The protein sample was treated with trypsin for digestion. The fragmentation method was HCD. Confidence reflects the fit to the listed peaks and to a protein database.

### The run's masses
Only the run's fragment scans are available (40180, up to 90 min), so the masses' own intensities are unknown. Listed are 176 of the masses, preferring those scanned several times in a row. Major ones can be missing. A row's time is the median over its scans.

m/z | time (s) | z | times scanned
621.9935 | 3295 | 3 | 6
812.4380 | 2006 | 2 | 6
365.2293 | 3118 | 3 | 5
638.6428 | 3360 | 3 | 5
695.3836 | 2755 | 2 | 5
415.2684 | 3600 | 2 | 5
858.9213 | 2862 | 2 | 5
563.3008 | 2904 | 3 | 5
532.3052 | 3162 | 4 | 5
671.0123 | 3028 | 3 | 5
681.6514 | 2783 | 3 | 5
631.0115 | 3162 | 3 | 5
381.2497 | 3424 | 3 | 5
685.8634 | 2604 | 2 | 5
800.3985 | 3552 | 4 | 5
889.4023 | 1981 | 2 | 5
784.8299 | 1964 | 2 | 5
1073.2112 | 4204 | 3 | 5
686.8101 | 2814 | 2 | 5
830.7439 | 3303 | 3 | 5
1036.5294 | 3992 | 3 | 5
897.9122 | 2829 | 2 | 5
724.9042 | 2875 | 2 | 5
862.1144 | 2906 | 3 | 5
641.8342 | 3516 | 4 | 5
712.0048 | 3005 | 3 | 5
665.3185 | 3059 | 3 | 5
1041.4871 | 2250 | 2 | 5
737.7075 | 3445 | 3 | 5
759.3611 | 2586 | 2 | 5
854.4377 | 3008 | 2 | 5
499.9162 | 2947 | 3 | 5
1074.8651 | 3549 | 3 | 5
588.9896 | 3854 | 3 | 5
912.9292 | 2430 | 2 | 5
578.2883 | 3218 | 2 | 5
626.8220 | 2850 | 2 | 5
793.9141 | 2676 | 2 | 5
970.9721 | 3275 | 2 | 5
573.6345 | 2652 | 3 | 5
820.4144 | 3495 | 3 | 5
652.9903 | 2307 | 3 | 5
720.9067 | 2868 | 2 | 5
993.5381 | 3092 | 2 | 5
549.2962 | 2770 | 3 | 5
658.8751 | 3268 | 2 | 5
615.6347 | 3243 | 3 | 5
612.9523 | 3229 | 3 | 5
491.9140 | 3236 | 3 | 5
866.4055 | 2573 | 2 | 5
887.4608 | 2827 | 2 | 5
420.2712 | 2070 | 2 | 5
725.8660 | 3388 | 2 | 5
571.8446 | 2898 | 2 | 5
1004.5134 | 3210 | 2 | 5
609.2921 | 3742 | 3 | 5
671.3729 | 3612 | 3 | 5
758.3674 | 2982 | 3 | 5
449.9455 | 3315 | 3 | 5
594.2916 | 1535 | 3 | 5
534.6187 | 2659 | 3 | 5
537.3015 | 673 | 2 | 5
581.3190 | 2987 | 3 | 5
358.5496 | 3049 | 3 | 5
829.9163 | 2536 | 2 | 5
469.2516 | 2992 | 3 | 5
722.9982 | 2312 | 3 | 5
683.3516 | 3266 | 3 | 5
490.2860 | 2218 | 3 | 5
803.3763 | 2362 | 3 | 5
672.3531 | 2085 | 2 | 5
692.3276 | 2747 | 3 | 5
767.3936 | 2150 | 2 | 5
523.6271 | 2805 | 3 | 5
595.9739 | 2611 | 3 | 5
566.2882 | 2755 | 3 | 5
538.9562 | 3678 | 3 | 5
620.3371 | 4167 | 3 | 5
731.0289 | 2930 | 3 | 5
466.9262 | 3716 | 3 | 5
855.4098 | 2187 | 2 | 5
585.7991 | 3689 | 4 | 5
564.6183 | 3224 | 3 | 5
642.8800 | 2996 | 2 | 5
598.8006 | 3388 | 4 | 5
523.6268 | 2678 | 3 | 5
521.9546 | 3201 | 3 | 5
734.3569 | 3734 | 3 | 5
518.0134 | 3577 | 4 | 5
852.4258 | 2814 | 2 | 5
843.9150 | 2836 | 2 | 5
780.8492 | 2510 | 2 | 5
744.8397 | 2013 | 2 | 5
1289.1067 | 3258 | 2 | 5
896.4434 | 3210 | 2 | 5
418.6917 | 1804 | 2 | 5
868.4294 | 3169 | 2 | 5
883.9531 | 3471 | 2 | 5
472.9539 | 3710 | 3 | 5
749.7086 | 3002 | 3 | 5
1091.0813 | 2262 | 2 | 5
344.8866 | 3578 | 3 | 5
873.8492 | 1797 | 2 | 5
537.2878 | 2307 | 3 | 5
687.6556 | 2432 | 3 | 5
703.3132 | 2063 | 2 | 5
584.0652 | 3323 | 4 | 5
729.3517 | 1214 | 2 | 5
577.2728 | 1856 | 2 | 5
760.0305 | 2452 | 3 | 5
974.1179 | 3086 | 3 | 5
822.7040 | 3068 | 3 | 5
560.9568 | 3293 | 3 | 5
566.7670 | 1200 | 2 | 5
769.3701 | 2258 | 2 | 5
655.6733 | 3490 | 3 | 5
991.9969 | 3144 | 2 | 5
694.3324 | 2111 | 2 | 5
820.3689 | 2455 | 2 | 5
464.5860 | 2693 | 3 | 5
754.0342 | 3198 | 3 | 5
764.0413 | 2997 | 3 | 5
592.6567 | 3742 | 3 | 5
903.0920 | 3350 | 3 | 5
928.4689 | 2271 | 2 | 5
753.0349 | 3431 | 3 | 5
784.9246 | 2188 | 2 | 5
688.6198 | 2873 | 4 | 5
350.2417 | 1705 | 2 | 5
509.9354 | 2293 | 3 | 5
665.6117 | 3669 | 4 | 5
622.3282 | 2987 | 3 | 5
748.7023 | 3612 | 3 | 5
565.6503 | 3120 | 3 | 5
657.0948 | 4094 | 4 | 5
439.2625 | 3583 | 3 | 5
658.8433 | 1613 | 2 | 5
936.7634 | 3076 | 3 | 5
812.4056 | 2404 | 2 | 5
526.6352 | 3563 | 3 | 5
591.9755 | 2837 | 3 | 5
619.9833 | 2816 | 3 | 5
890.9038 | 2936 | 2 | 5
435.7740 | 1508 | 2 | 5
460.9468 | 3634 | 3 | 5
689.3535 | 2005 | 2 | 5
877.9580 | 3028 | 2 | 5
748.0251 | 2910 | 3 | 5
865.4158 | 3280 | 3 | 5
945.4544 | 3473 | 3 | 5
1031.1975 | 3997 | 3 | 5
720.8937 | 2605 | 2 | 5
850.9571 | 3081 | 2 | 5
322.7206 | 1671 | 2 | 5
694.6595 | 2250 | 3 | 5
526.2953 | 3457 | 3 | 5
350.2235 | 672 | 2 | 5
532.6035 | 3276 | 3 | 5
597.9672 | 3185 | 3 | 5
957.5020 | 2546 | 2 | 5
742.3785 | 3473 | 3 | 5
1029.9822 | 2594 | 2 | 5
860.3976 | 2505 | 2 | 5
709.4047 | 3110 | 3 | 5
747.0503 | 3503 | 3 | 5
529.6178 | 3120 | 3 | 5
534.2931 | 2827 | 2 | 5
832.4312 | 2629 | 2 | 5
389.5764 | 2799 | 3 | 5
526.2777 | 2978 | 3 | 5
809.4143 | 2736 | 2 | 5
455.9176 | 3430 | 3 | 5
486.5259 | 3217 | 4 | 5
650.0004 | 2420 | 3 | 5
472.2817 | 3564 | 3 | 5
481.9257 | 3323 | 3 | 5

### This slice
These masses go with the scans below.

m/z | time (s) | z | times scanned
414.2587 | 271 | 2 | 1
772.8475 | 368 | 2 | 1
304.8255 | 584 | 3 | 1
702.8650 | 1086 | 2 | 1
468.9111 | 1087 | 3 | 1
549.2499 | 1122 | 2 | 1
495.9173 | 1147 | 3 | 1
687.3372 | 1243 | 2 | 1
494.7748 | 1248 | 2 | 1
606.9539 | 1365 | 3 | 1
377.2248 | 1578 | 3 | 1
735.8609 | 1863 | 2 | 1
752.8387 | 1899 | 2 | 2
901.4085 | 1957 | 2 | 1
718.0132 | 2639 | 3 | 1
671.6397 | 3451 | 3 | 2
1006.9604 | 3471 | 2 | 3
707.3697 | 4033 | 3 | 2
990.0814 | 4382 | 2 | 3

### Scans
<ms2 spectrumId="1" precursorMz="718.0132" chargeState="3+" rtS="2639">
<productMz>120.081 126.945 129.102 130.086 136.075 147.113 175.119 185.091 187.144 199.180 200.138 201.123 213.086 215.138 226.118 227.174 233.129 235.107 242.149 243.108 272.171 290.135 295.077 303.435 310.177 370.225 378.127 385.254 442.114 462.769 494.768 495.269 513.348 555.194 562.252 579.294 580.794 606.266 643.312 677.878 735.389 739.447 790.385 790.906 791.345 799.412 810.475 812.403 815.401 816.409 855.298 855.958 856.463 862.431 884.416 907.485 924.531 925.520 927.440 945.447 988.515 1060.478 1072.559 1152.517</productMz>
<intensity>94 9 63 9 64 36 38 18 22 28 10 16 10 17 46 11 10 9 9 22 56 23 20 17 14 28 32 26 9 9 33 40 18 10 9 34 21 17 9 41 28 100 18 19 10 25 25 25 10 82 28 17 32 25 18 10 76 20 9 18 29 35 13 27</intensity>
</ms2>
Matched peaks:
m/z 175.119: y1 +R
m/z 385.254: y3 +PL
m/z 513.348: y4 +K
m/z 739.447: y6 +PE
m/z 370.225: y6++
m/z 810.475: y7 +A
m/z 924.531: y8 +N
m/z 462.769: y8++
m/z 677.878: y12++
m/z 735.389: y13++ +D
m/z 799.412: y14++ +Q
m/z 855.958: y15++ +I
m/z 295.077: b2 +MM[+31.9898]
m/z 442.114: b3 +M[+15.9949]
m/z 555.194: b4 +I
m/z 855.298: b7 +QDG
m/z 907.485: y8-NH3
m/z 790.906: y14-NH3++
m/z 136.075: immonium Y
m/z 856.463: y15++ iso1
Leading candidate: MM[+31.9898]M[+15.9949]IQDGPYLNAPEKPLR (0.45); else M[+31.9898]MM[+15.9949]IQDGPYLNAPEKPLR (0.40)

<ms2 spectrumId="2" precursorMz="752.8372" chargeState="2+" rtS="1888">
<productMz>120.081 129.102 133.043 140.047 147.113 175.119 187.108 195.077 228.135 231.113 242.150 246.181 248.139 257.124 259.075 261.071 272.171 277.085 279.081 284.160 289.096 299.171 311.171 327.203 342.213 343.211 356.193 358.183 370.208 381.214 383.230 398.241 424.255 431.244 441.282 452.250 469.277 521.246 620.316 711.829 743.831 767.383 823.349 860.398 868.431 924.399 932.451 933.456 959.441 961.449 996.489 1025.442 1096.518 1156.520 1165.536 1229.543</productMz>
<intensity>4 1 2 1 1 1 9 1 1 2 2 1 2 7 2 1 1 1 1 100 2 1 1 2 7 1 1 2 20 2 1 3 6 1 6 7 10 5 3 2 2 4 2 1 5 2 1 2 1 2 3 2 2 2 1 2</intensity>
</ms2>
Matched peaks:
m/z 147.113: y1 +K
m/z 246.181: y2 +V
m/z 823.349: y7
m/z 924.399: y8 +T
m/z 1025.442: y9 +T
m/z 1229.543: y11 +GF
m/z 129.102: y1-H2O
m/z 860.398: y8-CH4SO
m/z 961.449: y9-CH4SO
m/z 1165.536: y11-CH4SO
m/z 248.139: a2
m/z 743.831: parent-H2O++
m/z 120.081: immonium F
Leading candidate: QFGFTTGM[+15.9949]DEEVK (0.85)

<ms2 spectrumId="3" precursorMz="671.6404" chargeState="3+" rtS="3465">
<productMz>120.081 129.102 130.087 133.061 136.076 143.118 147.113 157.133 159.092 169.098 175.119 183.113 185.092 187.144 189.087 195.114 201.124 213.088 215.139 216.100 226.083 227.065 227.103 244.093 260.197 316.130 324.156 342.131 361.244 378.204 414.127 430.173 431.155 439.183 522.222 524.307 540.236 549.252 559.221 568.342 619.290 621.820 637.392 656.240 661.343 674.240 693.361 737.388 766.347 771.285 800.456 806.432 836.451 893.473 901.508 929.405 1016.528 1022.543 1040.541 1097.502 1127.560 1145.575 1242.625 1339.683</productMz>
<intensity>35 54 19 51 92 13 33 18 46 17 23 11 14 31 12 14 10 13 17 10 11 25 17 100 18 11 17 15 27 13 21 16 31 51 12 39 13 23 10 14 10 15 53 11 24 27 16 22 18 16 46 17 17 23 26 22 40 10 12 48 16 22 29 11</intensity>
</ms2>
Matched peaks:
m/z 147.113: y1 +K
m/z 260.197: y2 +L
m/z 361.244: y3 +T
m/z 524.307: y4 +Y
m/z 637.392: y5 +L
m/z 800.456: y6 +Y
m/z 901.508: y7 +T
m/z 1016.528: y8 +D
m/z 1145.575: y9 +E
m/z 1242.625: y10 +P
m/z 621.820: y10++
m/z 1339.683: y11 +P
m/z 244.093: b2 +DQ
m/z 430.173: b3 +W
m/z 559.221: b4 +E
m/z 674.240: b5 +D
m/z 771.285: b6 +P
m/z 129.102: y1-H2O
m/z 130.087: y1-NH3
m/z 1127.560: y9-H2O
m/z 661.343: y11-H2O++
m/z 226.083: b2-H2O
m/z 227.065: b2-NH3
m/z 656.240: b5-H2O
m/z 216.100: a2
m/z 185.092: int DP-CO
m/z 187.144: int TL-CO
m/z 195.114: int PP
m/z 213.088: int DP
m/z 215.139: int TL
m/z 227.103: int PE
m/z 316.130: int WE
m/z 324.156: int PPE
m/z 342.131: int EDP
m/z 378.204: int TYL
m/z 431.155: int WED
m/z 439.183: int EDPP
m/z 136.076: immonium Y
m/z 159.092: immonium W
Leading candidate: DQWEDPPEDTYLYTLK (0.99)

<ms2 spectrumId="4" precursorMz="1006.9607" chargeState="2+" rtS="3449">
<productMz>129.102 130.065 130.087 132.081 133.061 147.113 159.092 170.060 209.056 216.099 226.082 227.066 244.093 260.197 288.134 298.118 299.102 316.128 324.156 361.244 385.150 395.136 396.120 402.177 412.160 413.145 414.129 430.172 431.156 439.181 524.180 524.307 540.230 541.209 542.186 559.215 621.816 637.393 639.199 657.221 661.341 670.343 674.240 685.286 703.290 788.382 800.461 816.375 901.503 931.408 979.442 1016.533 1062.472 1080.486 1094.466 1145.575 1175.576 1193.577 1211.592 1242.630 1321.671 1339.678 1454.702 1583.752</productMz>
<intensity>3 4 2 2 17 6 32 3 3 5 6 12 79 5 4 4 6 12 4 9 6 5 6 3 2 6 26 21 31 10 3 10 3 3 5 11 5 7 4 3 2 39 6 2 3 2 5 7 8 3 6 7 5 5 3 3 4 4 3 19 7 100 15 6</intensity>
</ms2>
Same neutral mass as scan 3, at another charge and at about the same time. Shared peaks include scan 3's y5, y6, y7, y8, y9, y10, y10++ and y11.
Matched peaks:
m/z 147.113: y1 +K
m/z 260.197: y2 +L
m/z 361.244: y3 +T
m/z 524.307: y4 +Y
m/z 637.393: y5 +L
m/z 800.461: y6 +Y
m/z 901.503: y7 +T
m/z 1016.533: y8 +D
m/z 1145.575: y9 +E
m/z 1242.630: y10 +P
m/z 621.816: y10++
m/z 1339.678: y11 +P
m/z 670.343: y11++
m/z 1454.702: y12 +D
m/z 1583.752: y13 +E
m/z 244.093: b2 +DQ
m/z 430.172: b3 +W
m/z 559.215: b4 +E
m/z 674.240: b5 +D
m/z 129.102: y1-H2O
m/z 130.087: y1-NH3
m/z 1321.671: y11-H2O
m/z 661.341: y11-H2O++
m/z 226.082: b2-H2O
m/z 227.066: b2-NH3
m/z 412.160: b3-H2O
m/z 413.145: b3-NH3
m/z 541.209: b4-H2O
m/z 542.186: b4-NH3
m/z 657.221: b5-NH3
m/z 216.099: a2
m/z 402.177: a3
m/z 288.134: int WE-CO
m/z 298.118: int WE-H2O
m/z 316.128: int WE
m/z 324.156: int PPE
m/z 431.156: int WED
m/z 439.181: int EDPP
m/z 540.230: int PPEDT
m/z 703.290: int PPEDTY
m/z 159.092: immonium W
Leading candidate: DQWEDPPEDTYLYTLK (0.99)

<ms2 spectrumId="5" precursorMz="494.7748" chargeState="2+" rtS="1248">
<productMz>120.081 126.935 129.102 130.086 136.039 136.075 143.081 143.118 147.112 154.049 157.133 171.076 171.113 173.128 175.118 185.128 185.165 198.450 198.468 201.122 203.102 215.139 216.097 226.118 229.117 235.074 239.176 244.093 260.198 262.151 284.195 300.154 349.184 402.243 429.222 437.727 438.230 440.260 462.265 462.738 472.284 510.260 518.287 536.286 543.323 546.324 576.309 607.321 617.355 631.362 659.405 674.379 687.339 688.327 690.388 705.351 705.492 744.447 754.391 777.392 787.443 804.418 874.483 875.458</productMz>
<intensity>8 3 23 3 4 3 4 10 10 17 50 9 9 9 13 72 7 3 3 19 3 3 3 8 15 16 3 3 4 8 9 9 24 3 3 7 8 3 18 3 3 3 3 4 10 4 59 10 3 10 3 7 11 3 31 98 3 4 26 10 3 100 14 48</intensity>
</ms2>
Matched peaks:
m/z 175.118: y1 +R
m/z 262.151: y2 +S
m/z 349.184: y3 +S
m/z 462.265: y4 +L
m/z 576.309: y5 +N
m/z 705.351: y6 +E
m/z 804.418: y7 +V
m/z 875.458: y8 +A
m/z 438.230: y8++
m/z 185.128: b2 +LA
m/z 284.195: b3 +V
m/z 687.339: y6-H2O
m/z 688.327: y6-NH3
m/z 429.222: y8-H2O++
m/z 510.260: b5-NH3
m/z 157.133: a2
m/z 143.118: int AV-CO
m/z 171.113: int AV
m/z 173.128: int LS-CO
m/z 201.122: int LS
m/z 216.097: int EN-CO
m/z 229.117: int VE
m/z 244.093: int EN
m/z 300.154: int AVE
Leading candidate: LAVENLSSR (0.99)

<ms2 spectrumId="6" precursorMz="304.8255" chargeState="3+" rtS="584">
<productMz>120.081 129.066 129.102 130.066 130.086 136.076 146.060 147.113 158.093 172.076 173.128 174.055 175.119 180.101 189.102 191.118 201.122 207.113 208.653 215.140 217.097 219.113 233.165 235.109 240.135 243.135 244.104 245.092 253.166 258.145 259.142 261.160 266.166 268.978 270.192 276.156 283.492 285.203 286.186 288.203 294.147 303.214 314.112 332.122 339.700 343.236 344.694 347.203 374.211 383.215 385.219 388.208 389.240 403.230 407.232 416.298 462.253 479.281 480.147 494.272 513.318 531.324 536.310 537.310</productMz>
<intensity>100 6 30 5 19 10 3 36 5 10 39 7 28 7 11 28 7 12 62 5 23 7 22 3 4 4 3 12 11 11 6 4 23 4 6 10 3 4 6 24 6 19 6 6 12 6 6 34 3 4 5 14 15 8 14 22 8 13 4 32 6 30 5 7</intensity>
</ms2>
Matched peaks:
m/z 147.113: y1 +K
m/z 303.214: y2 +R
m/z 416.298: y3 +I
m/z 208.653: y3++
m/z 531.324: y4 +D
m/z 266.166: y4++
m/z 339.700: y5++ +F
m/z 383.215: y6++ +S
m/z 129.102: y1-H2O
m/z 130.086: y1-NH3
m/z 285.203: y2-H2O
m/z 286.186: y2-NH3
m/z 513.318: y4-H2O
m/z 374.211: y6-H2O++
m/z 283.492: parent-CH4SO+++
m/z 385.219: int DIR
m/z 120.081: immonium F
Leading candidate: M[+15.9949]SFDIRK (0.99)

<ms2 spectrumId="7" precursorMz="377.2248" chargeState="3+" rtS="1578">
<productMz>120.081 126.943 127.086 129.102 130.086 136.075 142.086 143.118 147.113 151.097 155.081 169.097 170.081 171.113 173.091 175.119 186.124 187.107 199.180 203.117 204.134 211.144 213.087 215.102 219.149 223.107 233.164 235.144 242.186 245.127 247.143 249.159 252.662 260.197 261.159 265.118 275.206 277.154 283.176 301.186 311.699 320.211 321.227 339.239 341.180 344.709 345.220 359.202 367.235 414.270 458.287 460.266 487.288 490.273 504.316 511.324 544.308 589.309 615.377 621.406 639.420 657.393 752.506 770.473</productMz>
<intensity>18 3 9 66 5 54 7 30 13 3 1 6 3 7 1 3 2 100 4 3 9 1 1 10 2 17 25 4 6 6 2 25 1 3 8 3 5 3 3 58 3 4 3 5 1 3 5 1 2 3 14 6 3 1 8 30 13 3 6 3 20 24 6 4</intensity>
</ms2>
Matched peaks:
m/z 147.113: y1 +K
m/z 204.134: y2 +G
m/z 301.186: y3 +P
m/z 151.097: y3++
m/z 414.270: y4 +L
m/z 511.324: y5 +P
m/z 639.420: y6 +K
m/z 320.211: y6++
m/z 752.506: y7 +L
m/z 458.287: y8++ +Y
m/z 215.102: b2 +DV
m/z 129.102: y1-H2O
m/z 130.086: y1-NH3
m/z 186.124: y2-H2O
m/z 283.176: y3-H2O
m/z 311.699: y6-NH3++
m/z 187.107: a2
m/z 127.086: int PG-CO
m/z 155.081: int PG
m/z 211.144: int PL
m/z 242.186: int LK
m/z 249.159: int YL-CO
m/z 277.154: int YL
m/z 339.239: int LKP
m/z 504.316: int VYLK
m/z 136.075: immonium Y
Leading candidate: DVYLKPLPGK (0.99)

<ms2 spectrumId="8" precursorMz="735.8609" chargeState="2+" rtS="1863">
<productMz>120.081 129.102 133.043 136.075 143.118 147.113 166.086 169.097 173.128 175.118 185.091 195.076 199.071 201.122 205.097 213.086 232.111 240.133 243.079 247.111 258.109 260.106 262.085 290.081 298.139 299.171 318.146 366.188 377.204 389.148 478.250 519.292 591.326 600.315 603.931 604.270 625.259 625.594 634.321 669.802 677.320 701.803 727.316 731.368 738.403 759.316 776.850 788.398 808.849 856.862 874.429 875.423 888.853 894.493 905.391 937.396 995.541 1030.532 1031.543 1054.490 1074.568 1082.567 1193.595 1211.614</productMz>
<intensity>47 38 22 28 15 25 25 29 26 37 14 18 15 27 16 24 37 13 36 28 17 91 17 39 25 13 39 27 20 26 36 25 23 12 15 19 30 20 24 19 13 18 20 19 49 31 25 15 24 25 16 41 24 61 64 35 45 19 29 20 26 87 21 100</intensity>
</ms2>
Matched peaks:
m/z 147.113: y1 +K
m/z 377.204: y3 +TE
m/z 478.250: y4 +T
m/z 738.403: y6 +FL
m/z 894.493: y8 +GV
m/z 995.541: y9 +T
m/z 1082.567: y10 +S
m/z 1211.614: y11 +E
m/z 260.106: b2 +VC[+57.0215]
m/z 389.148: b3 +E
m/z 129.102: y1-H2O
m/z 1193.595: y11-H2O
m/z 677.320: y12-H2O++
m/z 232.111: a2
m/z 120.081: immonium F
m/z 133.043: immonium C(cam)
Leading candidate: VC[+57.0215]ESTGVFLTTEK (0.99)

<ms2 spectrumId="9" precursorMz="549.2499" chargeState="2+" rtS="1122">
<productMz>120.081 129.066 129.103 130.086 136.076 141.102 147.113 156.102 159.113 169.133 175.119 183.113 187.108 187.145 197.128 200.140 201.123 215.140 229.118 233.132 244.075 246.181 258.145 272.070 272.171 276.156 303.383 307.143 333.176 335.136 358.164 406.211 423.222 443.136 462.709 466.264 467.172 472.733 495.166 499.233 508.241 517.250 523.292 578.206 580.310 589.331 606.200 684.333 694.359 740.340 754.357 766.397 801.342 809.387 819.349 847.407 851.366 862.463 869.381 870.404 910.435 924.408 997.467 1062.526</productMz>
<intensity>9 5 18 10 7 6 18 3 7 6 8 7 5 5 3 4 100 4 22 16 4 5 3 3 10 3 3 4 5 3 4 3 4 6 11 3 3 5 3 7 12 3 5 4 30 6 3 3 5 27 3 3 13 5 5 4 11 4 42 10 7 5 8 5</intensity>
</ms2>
Matched peaks:
m/z 147.113: y1 +K
m/z 246.181: y2 +V
m/z 466.264: y4 +GY
m/z 523.292: y5 +G
m/z 580.310: y6 +G
m/z 740.340: y7 +C[+57.0215]
m/z 869.381: y8 +E
m/z 229.118: b2 +DI
m/z 358.164: b3 +E
m/z 129.103: y1-H2O
m/z 130.086: y1-NH3
m/z 851.366: y8-H2O
m/z 201.123: a2
m/z 335.136: int GGGY
m/z 136.076: immonium Y
Leading candidate: DIEC[+57.0215]GGGYVK (0.99)

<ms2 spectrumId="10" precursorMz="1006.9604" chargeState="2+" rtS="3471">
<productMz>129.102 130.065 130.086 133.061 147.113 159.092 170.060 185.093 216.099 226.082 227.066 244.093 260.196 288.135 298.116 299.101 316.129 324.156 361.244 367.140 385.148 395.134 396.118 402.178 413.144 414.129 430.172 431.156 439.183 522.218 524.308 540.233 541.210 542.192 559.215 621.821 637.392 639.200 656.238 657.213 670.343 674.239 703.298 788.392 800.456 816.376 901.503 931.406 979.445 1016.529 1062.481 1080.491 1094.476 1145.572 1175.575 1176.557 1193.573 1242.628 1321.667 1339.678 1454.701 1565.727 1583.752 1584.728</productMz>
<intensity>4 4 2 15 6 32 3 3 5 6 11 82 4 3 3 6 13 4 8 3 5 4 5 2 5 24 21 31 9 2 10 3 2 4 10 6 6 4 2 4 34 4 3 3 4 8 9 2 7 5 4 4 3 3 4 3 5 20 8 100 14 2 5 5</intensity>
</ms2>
Same precursor as scan 4 and at about the same time. Shared peaks include scan 4's y8, y9, y10, y10++, y11, y11++, y12 and y13.
Matched peaks:
m/z 147.113: y1 +K
m/z 260.196: y2 +L
m/z 361.244: y3 +T
m/z 524.308: y4 +Y
m/z 637.392: y5 +L
m/z 800.456: y6 +Y
m/z 901.503: y7 +T
m/z 1016.529: y8 +D
m/z 1145.572: y9 +E
m/z 1242.628: y10 +P
m/z 621.821: y10++
m/z 1339.678: y11 +P
m/z 670.343: y11++
m/z 1454.701: y12 +D
m/z 1583.752: y13 +E
m/z 244.093: b2 +DQ
m/z 430.172: b3 +W
m/z 559.215: b4 +E
m/z 674.239: b5 +D
m/z 129.102: y1-H2O
m/z 130.086: y1-NH3
m/z 1321.667: y11-H2O
m/z 1565.727: y13-H2O
m/z 226.082: b2-H2O
m/z 227.066: b2-NH3
m/z 413.144: b3-NH3
m/z 541.210: b4-H2O
m/z 542.192: b4-NH3
m/z 657.213: b5-NH3
m/z 216.099: a2
m/z 402.178: a3
m/z 288.135: int WE-CO
m/z 298.116: int WE-H2O
m/z 316.129: int WE
m/z 324.156: int PPE
m/z 431.156: int WED
m/z 439.183: int EDPP
m/z 540.233: int PPEDT
m/z 703.298: int PPEDTY
m/z 159.092: immonium W
Leading candidate: DQWEDPPEDTYLYTLK (0.99)

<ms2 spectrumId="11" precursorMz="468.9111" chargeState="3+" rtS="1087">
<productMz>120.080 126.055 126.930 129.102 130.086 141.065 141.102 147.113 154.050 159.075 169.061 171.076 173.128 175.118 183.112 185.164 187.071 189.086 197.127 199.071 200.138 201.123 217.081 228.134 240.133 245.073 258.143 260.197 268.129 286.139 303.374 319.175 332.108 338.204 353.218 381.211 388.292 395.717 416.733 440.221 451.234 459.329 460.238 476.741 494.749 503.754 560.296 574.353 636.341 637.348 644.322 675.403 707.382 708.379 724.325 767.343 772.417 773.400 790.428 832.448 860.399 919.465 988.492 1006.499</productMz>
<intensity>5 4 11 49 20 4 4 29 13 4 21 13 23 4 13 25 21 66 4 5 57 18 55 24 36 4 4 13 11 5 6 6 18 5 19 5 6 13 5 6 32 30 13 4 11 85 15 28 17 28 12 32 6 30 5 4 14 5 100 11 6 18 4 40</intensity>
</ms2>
Matched peaks:
m/z 147.113: y1 +K
m/z 260.197: y2 +L
m/z 388.292: y3 +K
m/z 459.329: y4 +A
m/z 574.353: y5 +D
m/z 675.403: y6 +T
m/z 338.204: y6++
m/z 790.428: y7 +D
m/z 395.717: y7++
m/z 919.465: y8 +E
m/z 460.238: y8++
m/z 1006.499: y9 +S
m/z 503.754: y9++
m/z 560.296: y10++ +I
m/z 187.071: b2 +EG
m/z 286.139: b3 +V
m/z 129.102: y1-H2O
m/z 130.086: y1-NH3
m/z 772.417: y7-H2O
m/z 773.400: y7-NH3
m/z 451.234: y8-H2O++
m/z 988.492: y9-H2O
m/z 494.749: y9-H2O++
m/z 169.061: b2-H2O
m/z 268.129: b3-H2O
m/z 381.211: b4-H2O
m/z 159.075: a2
m/z 258.143: a3
m/z 173.128: int IS-CO
m/z 183.112: int IS-H2O
m/z 189.086: int SE-CO
m/z 199.071: int SE-H2O
m/z 200.138: int AK
m/z 201.123: int IS
m/z 217.081: int SE
m/z 332.108: int SED
Leading candidate: EGVISEDTDAKLK (0.99)

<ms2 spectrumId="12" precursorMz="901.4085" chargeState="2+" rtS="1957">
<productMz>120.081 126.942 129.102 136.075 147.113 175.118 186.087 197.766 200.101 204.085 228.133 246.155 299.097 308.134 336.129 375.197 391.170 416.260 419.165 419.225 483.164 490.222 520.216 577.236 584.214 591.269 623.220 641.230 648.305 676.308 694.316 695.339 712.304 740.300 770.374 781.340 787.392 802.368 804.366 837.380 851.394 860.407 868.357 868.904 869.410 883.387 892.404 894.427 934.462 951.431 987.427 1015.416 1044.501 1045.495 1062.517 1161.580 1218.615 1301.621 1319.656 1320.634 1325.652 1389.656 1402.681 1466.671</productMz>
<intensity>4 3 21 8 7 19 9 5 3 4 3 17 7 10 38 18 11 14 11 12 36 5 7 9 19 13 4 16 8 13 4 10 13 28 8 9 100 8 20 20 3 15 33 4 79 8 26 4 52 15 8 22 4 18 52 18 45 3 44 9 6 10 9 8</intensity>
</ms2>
Matched peaks:
m/z 175.118: y1 +R
m/z 246.155: y2 +A
m/z 375.197: y3 +E
m/z 490.222: y4 +D
m/z 591.269: y5 +T
m/z 787.392: y7 +PV
m/z 934.462: y8 +F
m/z 1062.517: y9 +Q
m/z 1161.580: y10 +V
m/z 1218.615: y11 +G
m/z 1319.656: y12 +T
m/z 1466.671: y13 +M[+15.9949]
m/z 802.368: y14++ +H
m/z 336.129: b3 +[-17.0265]-QSH
m/z 483.164: b4 +M[+15.9949]
m/z 584.214: b5 +T
m/z 641.230: b6 +G
m/z 740.300: b7 +V
m/z 868.357: b8 +Q
m/z 1015.416: b9 +F
m/z 770.374: y7-NH3
m/z 1044.501: y9-H2O
m/z 1045.495: y9-NH3
m/z 1402.681: y13-CH4SO
m/z 837.380: y15-NH3++
m/z 419.165: b4-CH4SO
m/z 520.216: b5-CH4SO
m/z 577.236: b6-CH4SO
m/z 623.220: b6-H2O
m/z 951.431: b9-CH4SO
m/z 308.134: a3
m/z 712.304: a7
m/z 987.427: a9
m/z 869.410: parent-CH4SO++
m/z 892.404: parent-H2O++
m/z 228.133: int VQ
m/z 120.081: immonium F
Leading candidate: [-17.0265]-QSHM[+15.9949]TGVQFPVTDEAR (0.99)

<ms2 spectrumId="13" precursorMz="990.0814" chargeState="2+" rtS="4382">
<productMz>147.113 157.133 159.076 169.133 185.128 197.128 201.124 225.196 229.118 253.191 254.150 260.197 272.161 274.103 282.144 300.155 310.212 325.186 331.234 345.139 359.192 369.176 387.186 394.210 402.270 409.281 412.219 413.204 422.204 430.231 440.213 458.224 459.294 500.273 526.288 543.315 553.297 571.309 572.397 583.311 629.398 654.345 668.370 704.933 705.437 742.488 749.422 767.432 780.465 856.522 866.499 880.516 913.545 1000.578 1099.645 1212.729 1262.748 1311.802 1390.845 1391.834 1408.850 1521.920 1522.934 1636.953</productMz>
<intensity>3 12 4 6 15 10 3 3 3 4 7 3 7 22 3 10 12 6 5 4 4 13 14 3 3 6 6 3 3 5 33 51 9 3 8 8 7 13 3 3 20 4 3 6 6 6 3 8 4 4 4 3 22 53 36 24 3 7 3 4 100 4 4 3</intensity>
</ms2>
Matched peaks:
m/z 147.113: y1 +K
m/z 260.197: y2 +L
m/z 331.234: y3 +A
m/z 402.270: y4 +A
m/z 459.294: y5 +G
m/z 629.398: y7 +GL
m/z 742.488: y8 +I
m/z 856.522: y9 +N
m/z 913.545: y10 +G
m/z 1000.578: y11 +S
m/z 1099.645: y12 +V
m/z 1212.729: y13 +L
m/z 1311.802: y14 +V
m/z 1408.850: y15 +P
m/z 704.933: y15++
m/z 1521.920: y16 +L
m/z 1636.953: y17 +D
m/z 185.128: b2 +AI
m/z 272.161: b3 +S
m/z 458.224: b5 +AD
m/z 571.309: b6 +L
m/z 668.370: b7 +P
m/z 767.432: b8 +V
m/z 880.516: b9 +L
m/z 1390.845: y15-H2O
m/z 1391.834: y15-NH3
m/z 254.150: b3-H2O
m/z 325.186: b4-H2O
m/z 440.213: b5-H2O
m/z 553.297: b6-H2O
m/z 749.422: b8-H2O
m/z 157.133: a2
m/z 430.231: a5
m/z 543.315: a6
m/z 159.076: int SA
m/z 169.133: int PV-CO
m/z 197.128: int PV
m/z 201.124: int IS
m/z 229.118: int DL
m/z 274.103: int SAD
m/z 300.155: int ADL
m/z 310.212: int LPV
m/z 387.186: int ISAD
m/z 409.281: int PVLV
m/z 705.437: y15++ iso1
m/z 1522.934: y16 iso1
Leading candidate: AISADLPVLVSGNIGLGAALK (0.99)

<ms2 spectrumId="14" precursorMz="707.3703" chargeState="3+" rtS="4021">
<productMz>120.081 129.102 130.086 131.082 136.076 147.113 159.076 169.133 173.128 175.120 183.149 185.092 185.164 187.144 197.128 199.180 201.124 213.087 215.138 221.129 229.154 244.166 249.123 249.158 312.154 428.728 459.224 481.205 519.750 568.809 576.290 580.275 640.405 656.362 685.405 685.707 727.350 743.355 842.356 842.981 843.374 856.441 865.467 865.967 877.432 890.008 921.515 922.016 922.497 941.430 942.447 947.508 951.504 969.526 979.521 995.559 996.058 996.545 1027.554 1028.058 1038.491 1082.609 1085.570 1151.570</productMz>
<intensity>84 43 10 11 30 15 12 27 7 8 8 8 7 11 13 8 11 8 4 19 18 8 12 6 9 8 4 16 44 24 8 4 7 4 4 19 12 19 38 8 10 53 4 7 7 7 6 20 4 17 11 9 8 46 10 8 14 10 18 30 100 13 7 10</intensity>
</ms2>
Matched peaks:
m/z 147.113: y1 +K
m/z 481.205: y4 +C[+57.0215]SS
m/z 580.275: y5 +V
m/z 727.350: y6 +F
m/z 941.430: y8 +VD
m/z 1038.491: y9 +P
m/z 519.750: y9++
m/z 1151.570: y10 +L
m/z 576.290: y10++
m/z 743.355: b7
m/z 856.441: b8 +L
m/z 428.728: b8++
m/z 969.526: b9 +I
m/z 1082.609: b10 +L
m/z 129.102: y1-H2O
m/z 130.086: y1-NH3
m/z 249.123: b5-H2O++
m/z 951.504: b9-H2O
m/z 169.133: int PV-CO
m/z 197.128: int PV
m/z 312.154: int PVD
m/z 459.224: int PVDF
m/z 120.081: immonium F
Leading candidate: AEEKGVELILPVDFVC[+57.0215]SSK (0.99)

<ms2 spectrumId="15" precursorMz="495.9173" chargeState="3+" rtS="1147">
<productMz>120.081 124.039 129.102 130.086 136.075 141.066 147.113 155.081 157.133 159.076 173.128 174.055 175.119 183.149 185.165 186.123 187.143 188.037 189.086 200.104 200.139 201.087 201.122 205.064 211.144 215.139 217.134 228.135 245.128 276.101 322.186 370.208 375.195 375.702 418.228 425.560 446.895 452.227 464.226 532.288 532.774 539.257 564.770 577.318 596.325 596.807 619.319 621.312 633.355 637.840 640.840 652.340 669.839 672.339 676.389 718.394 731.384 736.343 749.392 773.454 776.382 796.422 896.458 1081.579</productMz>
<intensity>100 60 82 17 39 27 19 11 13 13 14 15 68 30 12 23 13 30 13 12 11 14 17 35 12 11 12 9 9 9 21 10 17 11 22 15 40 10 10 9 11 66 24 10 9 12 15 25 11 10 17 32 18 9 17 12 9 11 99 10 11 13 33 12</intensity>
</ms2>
Matched peaks:
m/z 147.113: y1 +K
m/z 418.228: y4 +PSS
m/z 633.355: y6 +SK
m/z 796.422: y7 +Y
m/z 564.770: y10++ +NAM[+15.9949]
m/z 621.312: y11++ +L
m/z 669.839: y12++ +P
m/z 446.895: y12+++
m/z 245.128: b2 +FP
m/z 129.102: y1-H2O
m/z 130.086: y1-NH3
m/z 532.774: y10-CH4SO++
m/z 637.840: y12-CH4SO++
m/z 217.134: a2
m/z 120.081: immonium F
m/z 136.075: immonium Y
Leading candidate: FPLNAM[+15.9949]YSKPSSK (0.95)

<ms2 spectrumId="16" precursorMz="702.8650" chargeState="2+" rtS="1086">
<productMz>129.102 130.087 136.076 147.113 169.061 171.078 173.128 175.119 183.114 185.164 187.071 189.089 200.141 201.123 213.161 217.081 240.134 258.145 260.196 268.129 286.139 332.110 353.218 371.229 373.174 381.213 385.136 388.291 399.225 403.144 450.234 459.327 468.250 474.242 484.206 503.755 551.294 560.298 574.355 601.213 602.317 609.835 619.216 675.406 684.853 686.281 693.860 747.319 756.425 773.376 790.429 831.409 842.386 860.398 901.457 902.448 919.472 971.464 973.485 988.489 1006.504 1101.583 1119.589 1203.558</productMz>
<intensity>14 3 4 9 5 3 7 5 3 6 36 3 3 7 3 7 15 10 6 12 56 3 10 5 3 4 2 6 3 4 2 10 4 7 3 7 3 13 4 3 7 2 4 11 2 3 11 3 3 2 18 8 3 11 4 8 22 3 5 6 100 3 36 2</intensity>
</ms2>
The same neutral mass as scan 11, at another charge and at about the same time. The peaks in common include that scan's y4, y5, y6, y7, y8, y9, y9++ and y10++.
Matched peaks:
m/z 147.113: y1 +K
m/z 260.196: y2 +L
m/z 388.291: y3 +K
m/z 459.327: y4 +A
m/z 574.355: y5 +D
m/z 675.406: y6 +T
m/z 790.429: y7 +D
m/z 919.472: y8 +E
m/z 1006.504: y9 +S
m/z 503.755: y9++
m/z 1119.589: y10 +I
m/z 560.298: y10++
m/z 609.835: y11++ +V
m/z 187.071: b2 +EG
m/z 286.139: b3 +V
m/z 399.225: b4 +I
m/z 129.102: y1-H2O
m/z 130.087: y1-NH3
m/z 901.457: y8-H2O
m/z 902.448: y8-NH3
m/z 988.489: y9-H2O
m/z 1101.583: y10-H2O
m/z 551.294: y10-H2O++
m/z 169.061: b2-H2O
m/z 268.129: b3-H2O
m/z 381.213: b4-H2O
m/z 468.250: b5-H2O
m/z 258.145: a3
m/z 371.229: a4
m/z 693.860: parent-H2O++
m/z 173.128: int IS-CO
m/z 183.114: int IS-H2O
m/z 185.164: int VI-CO
m/z 189.089: int SE-CO
m/z 200.141: int AK
m/z 201.123: int IS
m/z 213.161: int VI
m/z 217.081: int SE
m/z 332.110: int SED
m/z 403.144: int DTDA
Leading candidate: EGVISEDTDAKLK (0.99)

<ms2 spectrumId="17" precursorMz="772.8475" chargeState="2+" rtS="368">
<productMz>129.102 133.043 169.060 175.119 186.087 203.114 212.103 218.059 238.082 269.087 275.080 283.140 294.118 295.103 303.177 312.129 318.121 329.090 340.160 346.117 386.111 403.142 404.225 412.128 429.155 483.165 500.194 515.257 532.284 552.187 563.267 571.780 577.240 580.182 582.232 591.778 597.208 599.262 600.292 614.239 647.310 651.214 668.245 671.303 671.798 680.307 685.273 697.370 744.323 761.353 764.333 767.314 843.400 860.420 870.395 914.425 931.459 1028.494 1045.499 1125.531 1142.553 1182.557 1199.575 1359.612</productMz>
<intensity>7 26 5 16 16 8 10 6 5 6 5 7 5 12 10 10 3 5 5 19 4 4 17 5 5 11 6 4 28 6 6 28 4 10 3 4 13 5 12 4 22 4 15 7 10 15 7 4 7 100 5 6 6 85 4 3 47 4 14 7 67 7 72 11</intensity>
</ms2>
Matched peaks:
m/z 175.119: y1 +R
m/z 303.177: y2 +Q
m/z 404.225: y3 +T
m/z 532.284: y4 +Q
m/z 647.310: y5 +D
m/z 761.353: y6 +N
m/z 860.420: y7 +V
m/z 931.459: y8 +A
m/z 1045.499: y9 +N
m/z 1142.553: y10 +P
m/z 571.780: y10++
m/z 1199.575: y11 +G
m/z 600.292: y11++
m/z 1359.612: y12 +C[+57.0215]
m/z 680.307: y12++
m/z 186.087: b2 +AN
m/z 346.117: b3 +C[+57.0215]
m/z 403.142: b4 +G
m/z 500.194: b5 +P
m/z 614.239: b6 +N
m/z 685.273: b7 +A
m/z 515.257: y4-NH3
m/z 744.323: y6-NH3
m/z 843.400: y7-NH3
m/z 914.425: y8-NH3
m/z 1125.531: y10-NH3
m/z 563.267: y10-NH3++
m/z 1182.557: y11-NH3
m/z 591.778: y11-NH3++
m/z 671.303: y12-H2O++
m/z 671.798: y12-NH3++
m/z 169.060: b2-NH3
m/z 329.090: b3-NH3
m/z 386.111: b4-NH3
m/z 483.165: b5-NH3
m/z 597.208: b6-NH3
m/z 668.245: b7-NH3
m/z 767.314: b8-NH3
m/z 318.121: a3
m/z 764.333: parent-NH3++
m/z 212.103: int PN
m/z 218.059: int C[+57.0215]G
m/z 275.080: int NC[+57.0215]
m/z 283.140: int PNA
m/z 340.160: int GPNA
m/z 429.155: int NC[+57.0215]GP
m/z 133.043: immonium C(cam)
Leading candidate: ANC[+57.0215]GPNAVNDQTQR (0.99)

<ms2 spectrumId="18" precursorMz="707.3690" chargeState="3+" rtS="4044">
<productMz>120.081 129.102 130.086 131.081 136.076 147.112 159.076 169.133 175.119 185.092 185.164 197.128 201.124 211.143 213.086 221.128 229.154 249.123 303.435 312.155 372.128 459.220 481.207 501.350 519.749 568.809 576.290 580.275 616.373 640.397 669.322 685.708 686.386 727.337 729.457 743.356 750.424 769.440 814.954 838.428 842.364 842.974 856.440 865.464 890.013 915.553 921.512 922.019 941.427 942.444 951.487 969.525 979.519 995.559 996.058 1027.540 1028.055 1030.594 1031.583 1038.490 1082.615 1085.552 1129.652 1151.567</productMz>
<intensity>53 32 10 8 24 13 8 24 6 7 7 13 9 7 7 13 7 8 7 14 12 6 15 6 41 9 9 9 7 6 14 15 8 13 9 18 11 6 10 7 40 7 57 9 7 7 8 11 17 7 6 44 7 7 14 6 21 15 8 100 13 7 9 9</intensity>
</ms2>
Same precursor as scan 14 and at about the same time. The peaks in common include scan 14's y1, y4, y5, y6, y9, y9++, y10 and y10++.
Matched peaks:
m/z 147.112: y1 +K
m/z 481.207: y4 +C[+57.0215]SS
m/z 580.275: y5 +V
m/z 727.337: y6 +F
m/z 842.364: y7 +D
m/z 1038.490: y9 +PV
m/z 519.749: y9++
m/z 1151.567: y10 +L
m/z 576.290: y10++
m/z 743.356: b7
m/z 856.440: b8 +L
m/z 969.525: b9 +I
m/z 1082.615: b10 +L
m/z 129.102: y1-H2O
m/z 130.086: y1-NH3
m/z 249.123: b5-H2O++
m/z 838.428: b8-H2O
m/z 169.133: int PV-CO
m/z 197.128: int PV
m/z 211.143: int LP
m/z 312.155: int PVD
m/z 459.220: int PVDF
m/z 120.081: immonium F
Leading candidate: AEEKGVELILPVDFVC[+57.0215]SSK (0.99)

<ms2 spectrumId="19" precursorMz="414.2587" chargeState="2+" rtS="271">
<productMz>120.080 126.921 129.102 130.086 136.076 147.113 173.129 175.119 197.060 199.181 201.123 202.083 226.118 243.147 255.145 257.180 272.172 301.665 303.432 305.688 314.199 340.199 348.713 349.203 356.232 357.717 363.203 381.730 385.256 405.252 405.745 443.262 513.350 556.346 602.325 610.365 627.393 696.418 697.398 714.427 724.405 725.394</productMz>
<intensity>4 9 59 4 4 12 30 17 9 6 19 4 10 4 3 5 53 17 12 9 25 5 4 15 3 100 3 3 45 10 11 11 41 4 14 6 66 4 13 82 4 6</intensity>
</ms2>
Matched peaks:
m/z 175.119: y1 +R
m/z 272.172: y2 +P
m/z 385.256: y3 +I
m/z 513.350: y4 +K
m/z 257.180: y4++
m/z 627.393: y5 +N
m/z 314.199: y5++
m/z 714.427: y6 +S
m/z 357.717: y6++
m/z 201.123: b2 +IS
m/z 443.262: b4 +NK
m/z 556.346: b5 +I
m/z 255.145: y2-NH3
m/z 610.365: y5-NH3
m/z 305.688: y5-NH3++
m/z 696.418: y6-H2O
m/z 697.398: y6-NH3
m/z 348.713: y6-H2O++
m/z 349.203: y6-NH3++
m/z 173.129: a2
m/z 405.252: parent-H2O++
m/z 405.745: parent-NH3++
m/z 202.083: int SN
m/z 243.147: int NK
m/z 356.232: int NKI
Leading candidate: ISNKIPR (0.99)

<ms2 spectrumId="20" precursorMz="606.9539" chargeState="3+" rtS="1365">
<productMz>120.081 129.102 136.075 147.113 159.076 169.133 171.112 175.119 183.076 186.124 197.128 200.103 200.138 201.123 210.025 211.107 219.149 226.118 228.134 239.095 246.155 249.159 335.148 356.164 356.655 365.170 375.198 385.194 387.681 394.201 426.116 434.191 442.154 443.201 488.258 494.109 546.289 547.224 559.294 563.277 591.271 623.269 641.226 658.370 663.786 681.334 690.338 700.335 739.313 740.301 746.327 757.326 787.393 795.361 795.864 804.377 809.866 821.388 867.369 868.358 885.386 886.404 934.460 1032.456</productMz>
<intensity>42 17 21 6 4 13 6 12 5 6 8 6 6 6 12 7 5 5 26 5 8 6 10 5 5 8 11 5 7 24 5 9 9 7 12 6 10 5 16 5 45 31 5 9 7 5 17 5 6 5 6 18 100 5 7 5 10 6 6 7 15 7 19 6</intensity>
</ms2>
Compared with scan 12, this peptide measures about 17.04 Da heavier. Recurring here: that scan's y1, y2, y3, y5, y7 and y8. Moved by the same mass: that scan's b7 to 757.326, b8 to 885.386, b9 to 1032.456.
Matched peaks:
m/z 175.119: y1 +R
m/z 246.155: y2 +A
m/z 375.198: y3 +E
m/z 591.271: y5 +TD
m/z 690.338: y6 +V
m/z 787.393: y7 +P
m/z 394.201: y7++
m/z 934.460: y8 +F
m/z 757.326: b7
m/z 885.386: b8 +Q
m/z 443.201: b8++
m/z 1032.456: b9 +F
m/z 385.194: y7-H2O++
m/z 335.148: b3-H2O
m/z 739.313: b7-H2O
m/z 740.301: b7-NH3
m/z 821.388: b8-CH4SO
m/z 867.369: b8-H2O
m/z 868.358: b8-NH3
m/z 434.191: b8-H2O++
m/z 159.076: int TG
m/z 169.133: int PV-CO
m/z 197.128: int PV
m/z 200.138: int VQ-CO
m/z 201.123: int VT
m/z 228.134: int VQ
m/z 120.081: immonium F
Leading candidate: QSHM[+15.9949]TGVQFPVTDEAR (0.99)

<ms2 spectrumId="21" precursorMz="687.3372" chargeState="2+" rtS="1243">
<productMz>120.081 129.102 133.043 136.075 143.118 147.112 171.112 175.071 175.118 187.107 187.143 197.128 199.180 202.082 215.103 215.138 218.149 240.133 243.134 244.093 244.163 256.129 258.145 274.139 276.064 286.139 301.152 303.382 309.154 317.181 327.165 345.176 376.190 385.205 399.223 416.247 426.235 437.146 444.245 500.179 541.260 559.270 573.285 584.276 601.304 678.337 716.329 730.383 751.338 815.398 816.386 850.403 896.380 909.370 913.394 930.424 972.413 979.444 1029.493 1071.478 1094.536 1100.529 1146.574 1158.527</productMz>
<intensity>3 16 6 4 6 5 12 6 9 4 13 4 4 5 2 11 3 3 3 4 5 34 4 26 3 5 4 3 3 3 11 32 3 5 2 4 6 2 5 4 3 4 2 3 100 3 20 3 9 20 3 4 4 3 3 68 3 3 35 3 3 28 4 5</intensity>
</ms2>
Matched peaks:
m/z 175.118: y1 +R
m/z 376.190: y3 +SN
m/z 601.304: y5 +PQ
m/z 716.329: y6 +D
m/z 815.398: y7 +V
m/z 930.424: y8 +D
m/z 1029.493: y9 +V
m/z 1100.529: y10 +A
m/z 175.071: b2 +SS
m/z 274.139: b3 +V
m/z 345.176: b4 +A
m/z 444.245: b5 +V
m/z 559.270: b6 +D
m/z 584.276: y5-NH3
m/z 913.394: y8-NH3
m/z 256.129: b3-H2O
m/z 327.165: b4-H2O
m/z 426.235: b5-H2O
m/z 541.260: b6-H2O
m/z 317.181: a4
m/z 416.247: a5
m/z 143.118: int VA-CO
m/z 171.112: int VA
m/z 187.107: int SV
m/z 202.082: int SN
m/z 215.103: int VD
m/z 240.133: int SVA-H2O
m/z 258.145: int SVA
m/z 286.139: int AVD
m/z 385.205: int VAVD
Leading candidate: SSVAVDVDPQSNR (0.99)

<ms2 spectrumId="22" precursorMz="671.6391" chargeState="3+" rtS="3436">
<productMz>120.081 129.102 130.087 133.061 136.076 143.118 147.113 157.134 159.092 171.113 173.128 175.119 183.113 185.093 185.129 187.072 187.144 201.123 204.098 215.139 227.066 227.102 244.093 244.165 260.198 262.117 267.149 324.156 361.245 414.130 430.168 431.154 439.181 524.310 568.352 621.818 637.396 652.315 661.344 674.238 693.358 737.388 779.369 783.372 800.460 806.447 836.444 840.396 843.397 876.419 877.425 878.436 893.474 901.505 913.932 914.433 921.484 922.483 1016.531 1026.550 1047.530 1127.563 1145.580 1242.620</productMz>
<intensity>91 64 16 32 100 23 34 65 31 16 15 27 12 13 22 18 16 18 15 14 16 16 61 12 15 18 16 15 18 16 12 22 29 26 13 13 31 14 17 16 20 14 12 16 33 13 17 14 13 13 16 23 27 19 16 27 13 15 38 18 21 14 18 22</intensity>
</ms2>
The same precursor as scan 3 and at about the same time. Shared peaks include scan 3's y4, y5, y6, y7, y8, y9, y10 and y10++.
Matched peaks:
m/z 147.113: y1 +K
m/z 260.198: y2 +L
m/z 361.245: y3 +T
m/z 524.310: y4 +Y
m/z 637.396: y5 +L
m/z 800.460: y6 +Y
m/z 901.505: y7 +T
m/z 1016.531: y8 +D
m/z 1145.580: y9 +E
m/z 1242.620: y10 +P
m/z 621.818: y10++
m/z 244.093: b2 +DQ
m/z 430.168: b3 +W
m/z 674.238: b5 +ED
m/z 129.102: y1-H2O
m/z 130.087: y1-NH3
m/z 1127.563: y9-H2O
m/z 661.344: y11-H2O++
m/z 783.372: y13-H2O++
m/z 876.419: y14-H2O++
m/z 227.066: b2-NH3
m/z 324.156: int PPE
m/z 431.154: int WED
m/z 439.181: int EDPP
m/z 136.076: immonium Y
m/z 159.092: immonium W
Leading candidate: DQWEDPPEDTYLYTLK (0.90)

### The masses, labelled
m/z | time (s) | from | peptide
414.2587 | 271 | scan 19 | ISNKIPR
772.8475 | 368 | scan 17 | ANC[+57.0215]GPNAVNDQTQR
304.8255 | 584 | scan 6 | M[+15.9949]SFDIRK
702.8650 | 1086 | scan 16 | EGVISEDTDAKLK
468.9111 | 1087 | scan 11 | EGVISEDTDAKLK
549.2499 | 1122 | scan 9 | DIEC[+57.0215]GGGYVK
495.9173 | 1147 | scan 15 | FPLNAM[+15.9949]YSKPSSK
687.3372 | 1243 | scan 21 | SSVAVDVDPQSNR
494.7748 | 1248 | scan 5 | LAVENLSSR
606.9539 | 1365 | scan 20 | QSHM[+15.9949]TGVQFPVTDEAR
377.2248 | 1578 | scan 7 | DVYLKPLPGK
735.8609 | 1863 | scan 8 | VC[+57.0215]ESTGVFLTTEK
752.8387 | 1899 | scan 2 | QFGFTTGM[+15.9949]DEEVK
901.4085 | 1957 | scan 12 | [-17.0265]-QSHM[+15.9949]TGVQFPVTDEAR
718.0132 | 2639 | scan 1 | MM[+31.9898]M[+15.9949]IQDGPYLNAPEKPLR (site uncertain)
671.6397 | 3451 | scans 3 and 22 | DQWEDPPEDTYLYTLK
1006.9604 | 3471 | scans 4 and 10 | DQWEDPPEDTYLYTLK
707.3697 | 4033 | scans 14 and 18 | AEEKGVELILPVDFVC[+57.0215]SSK
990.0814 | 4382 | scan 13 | AISADLPVLVSGNIGLGAALK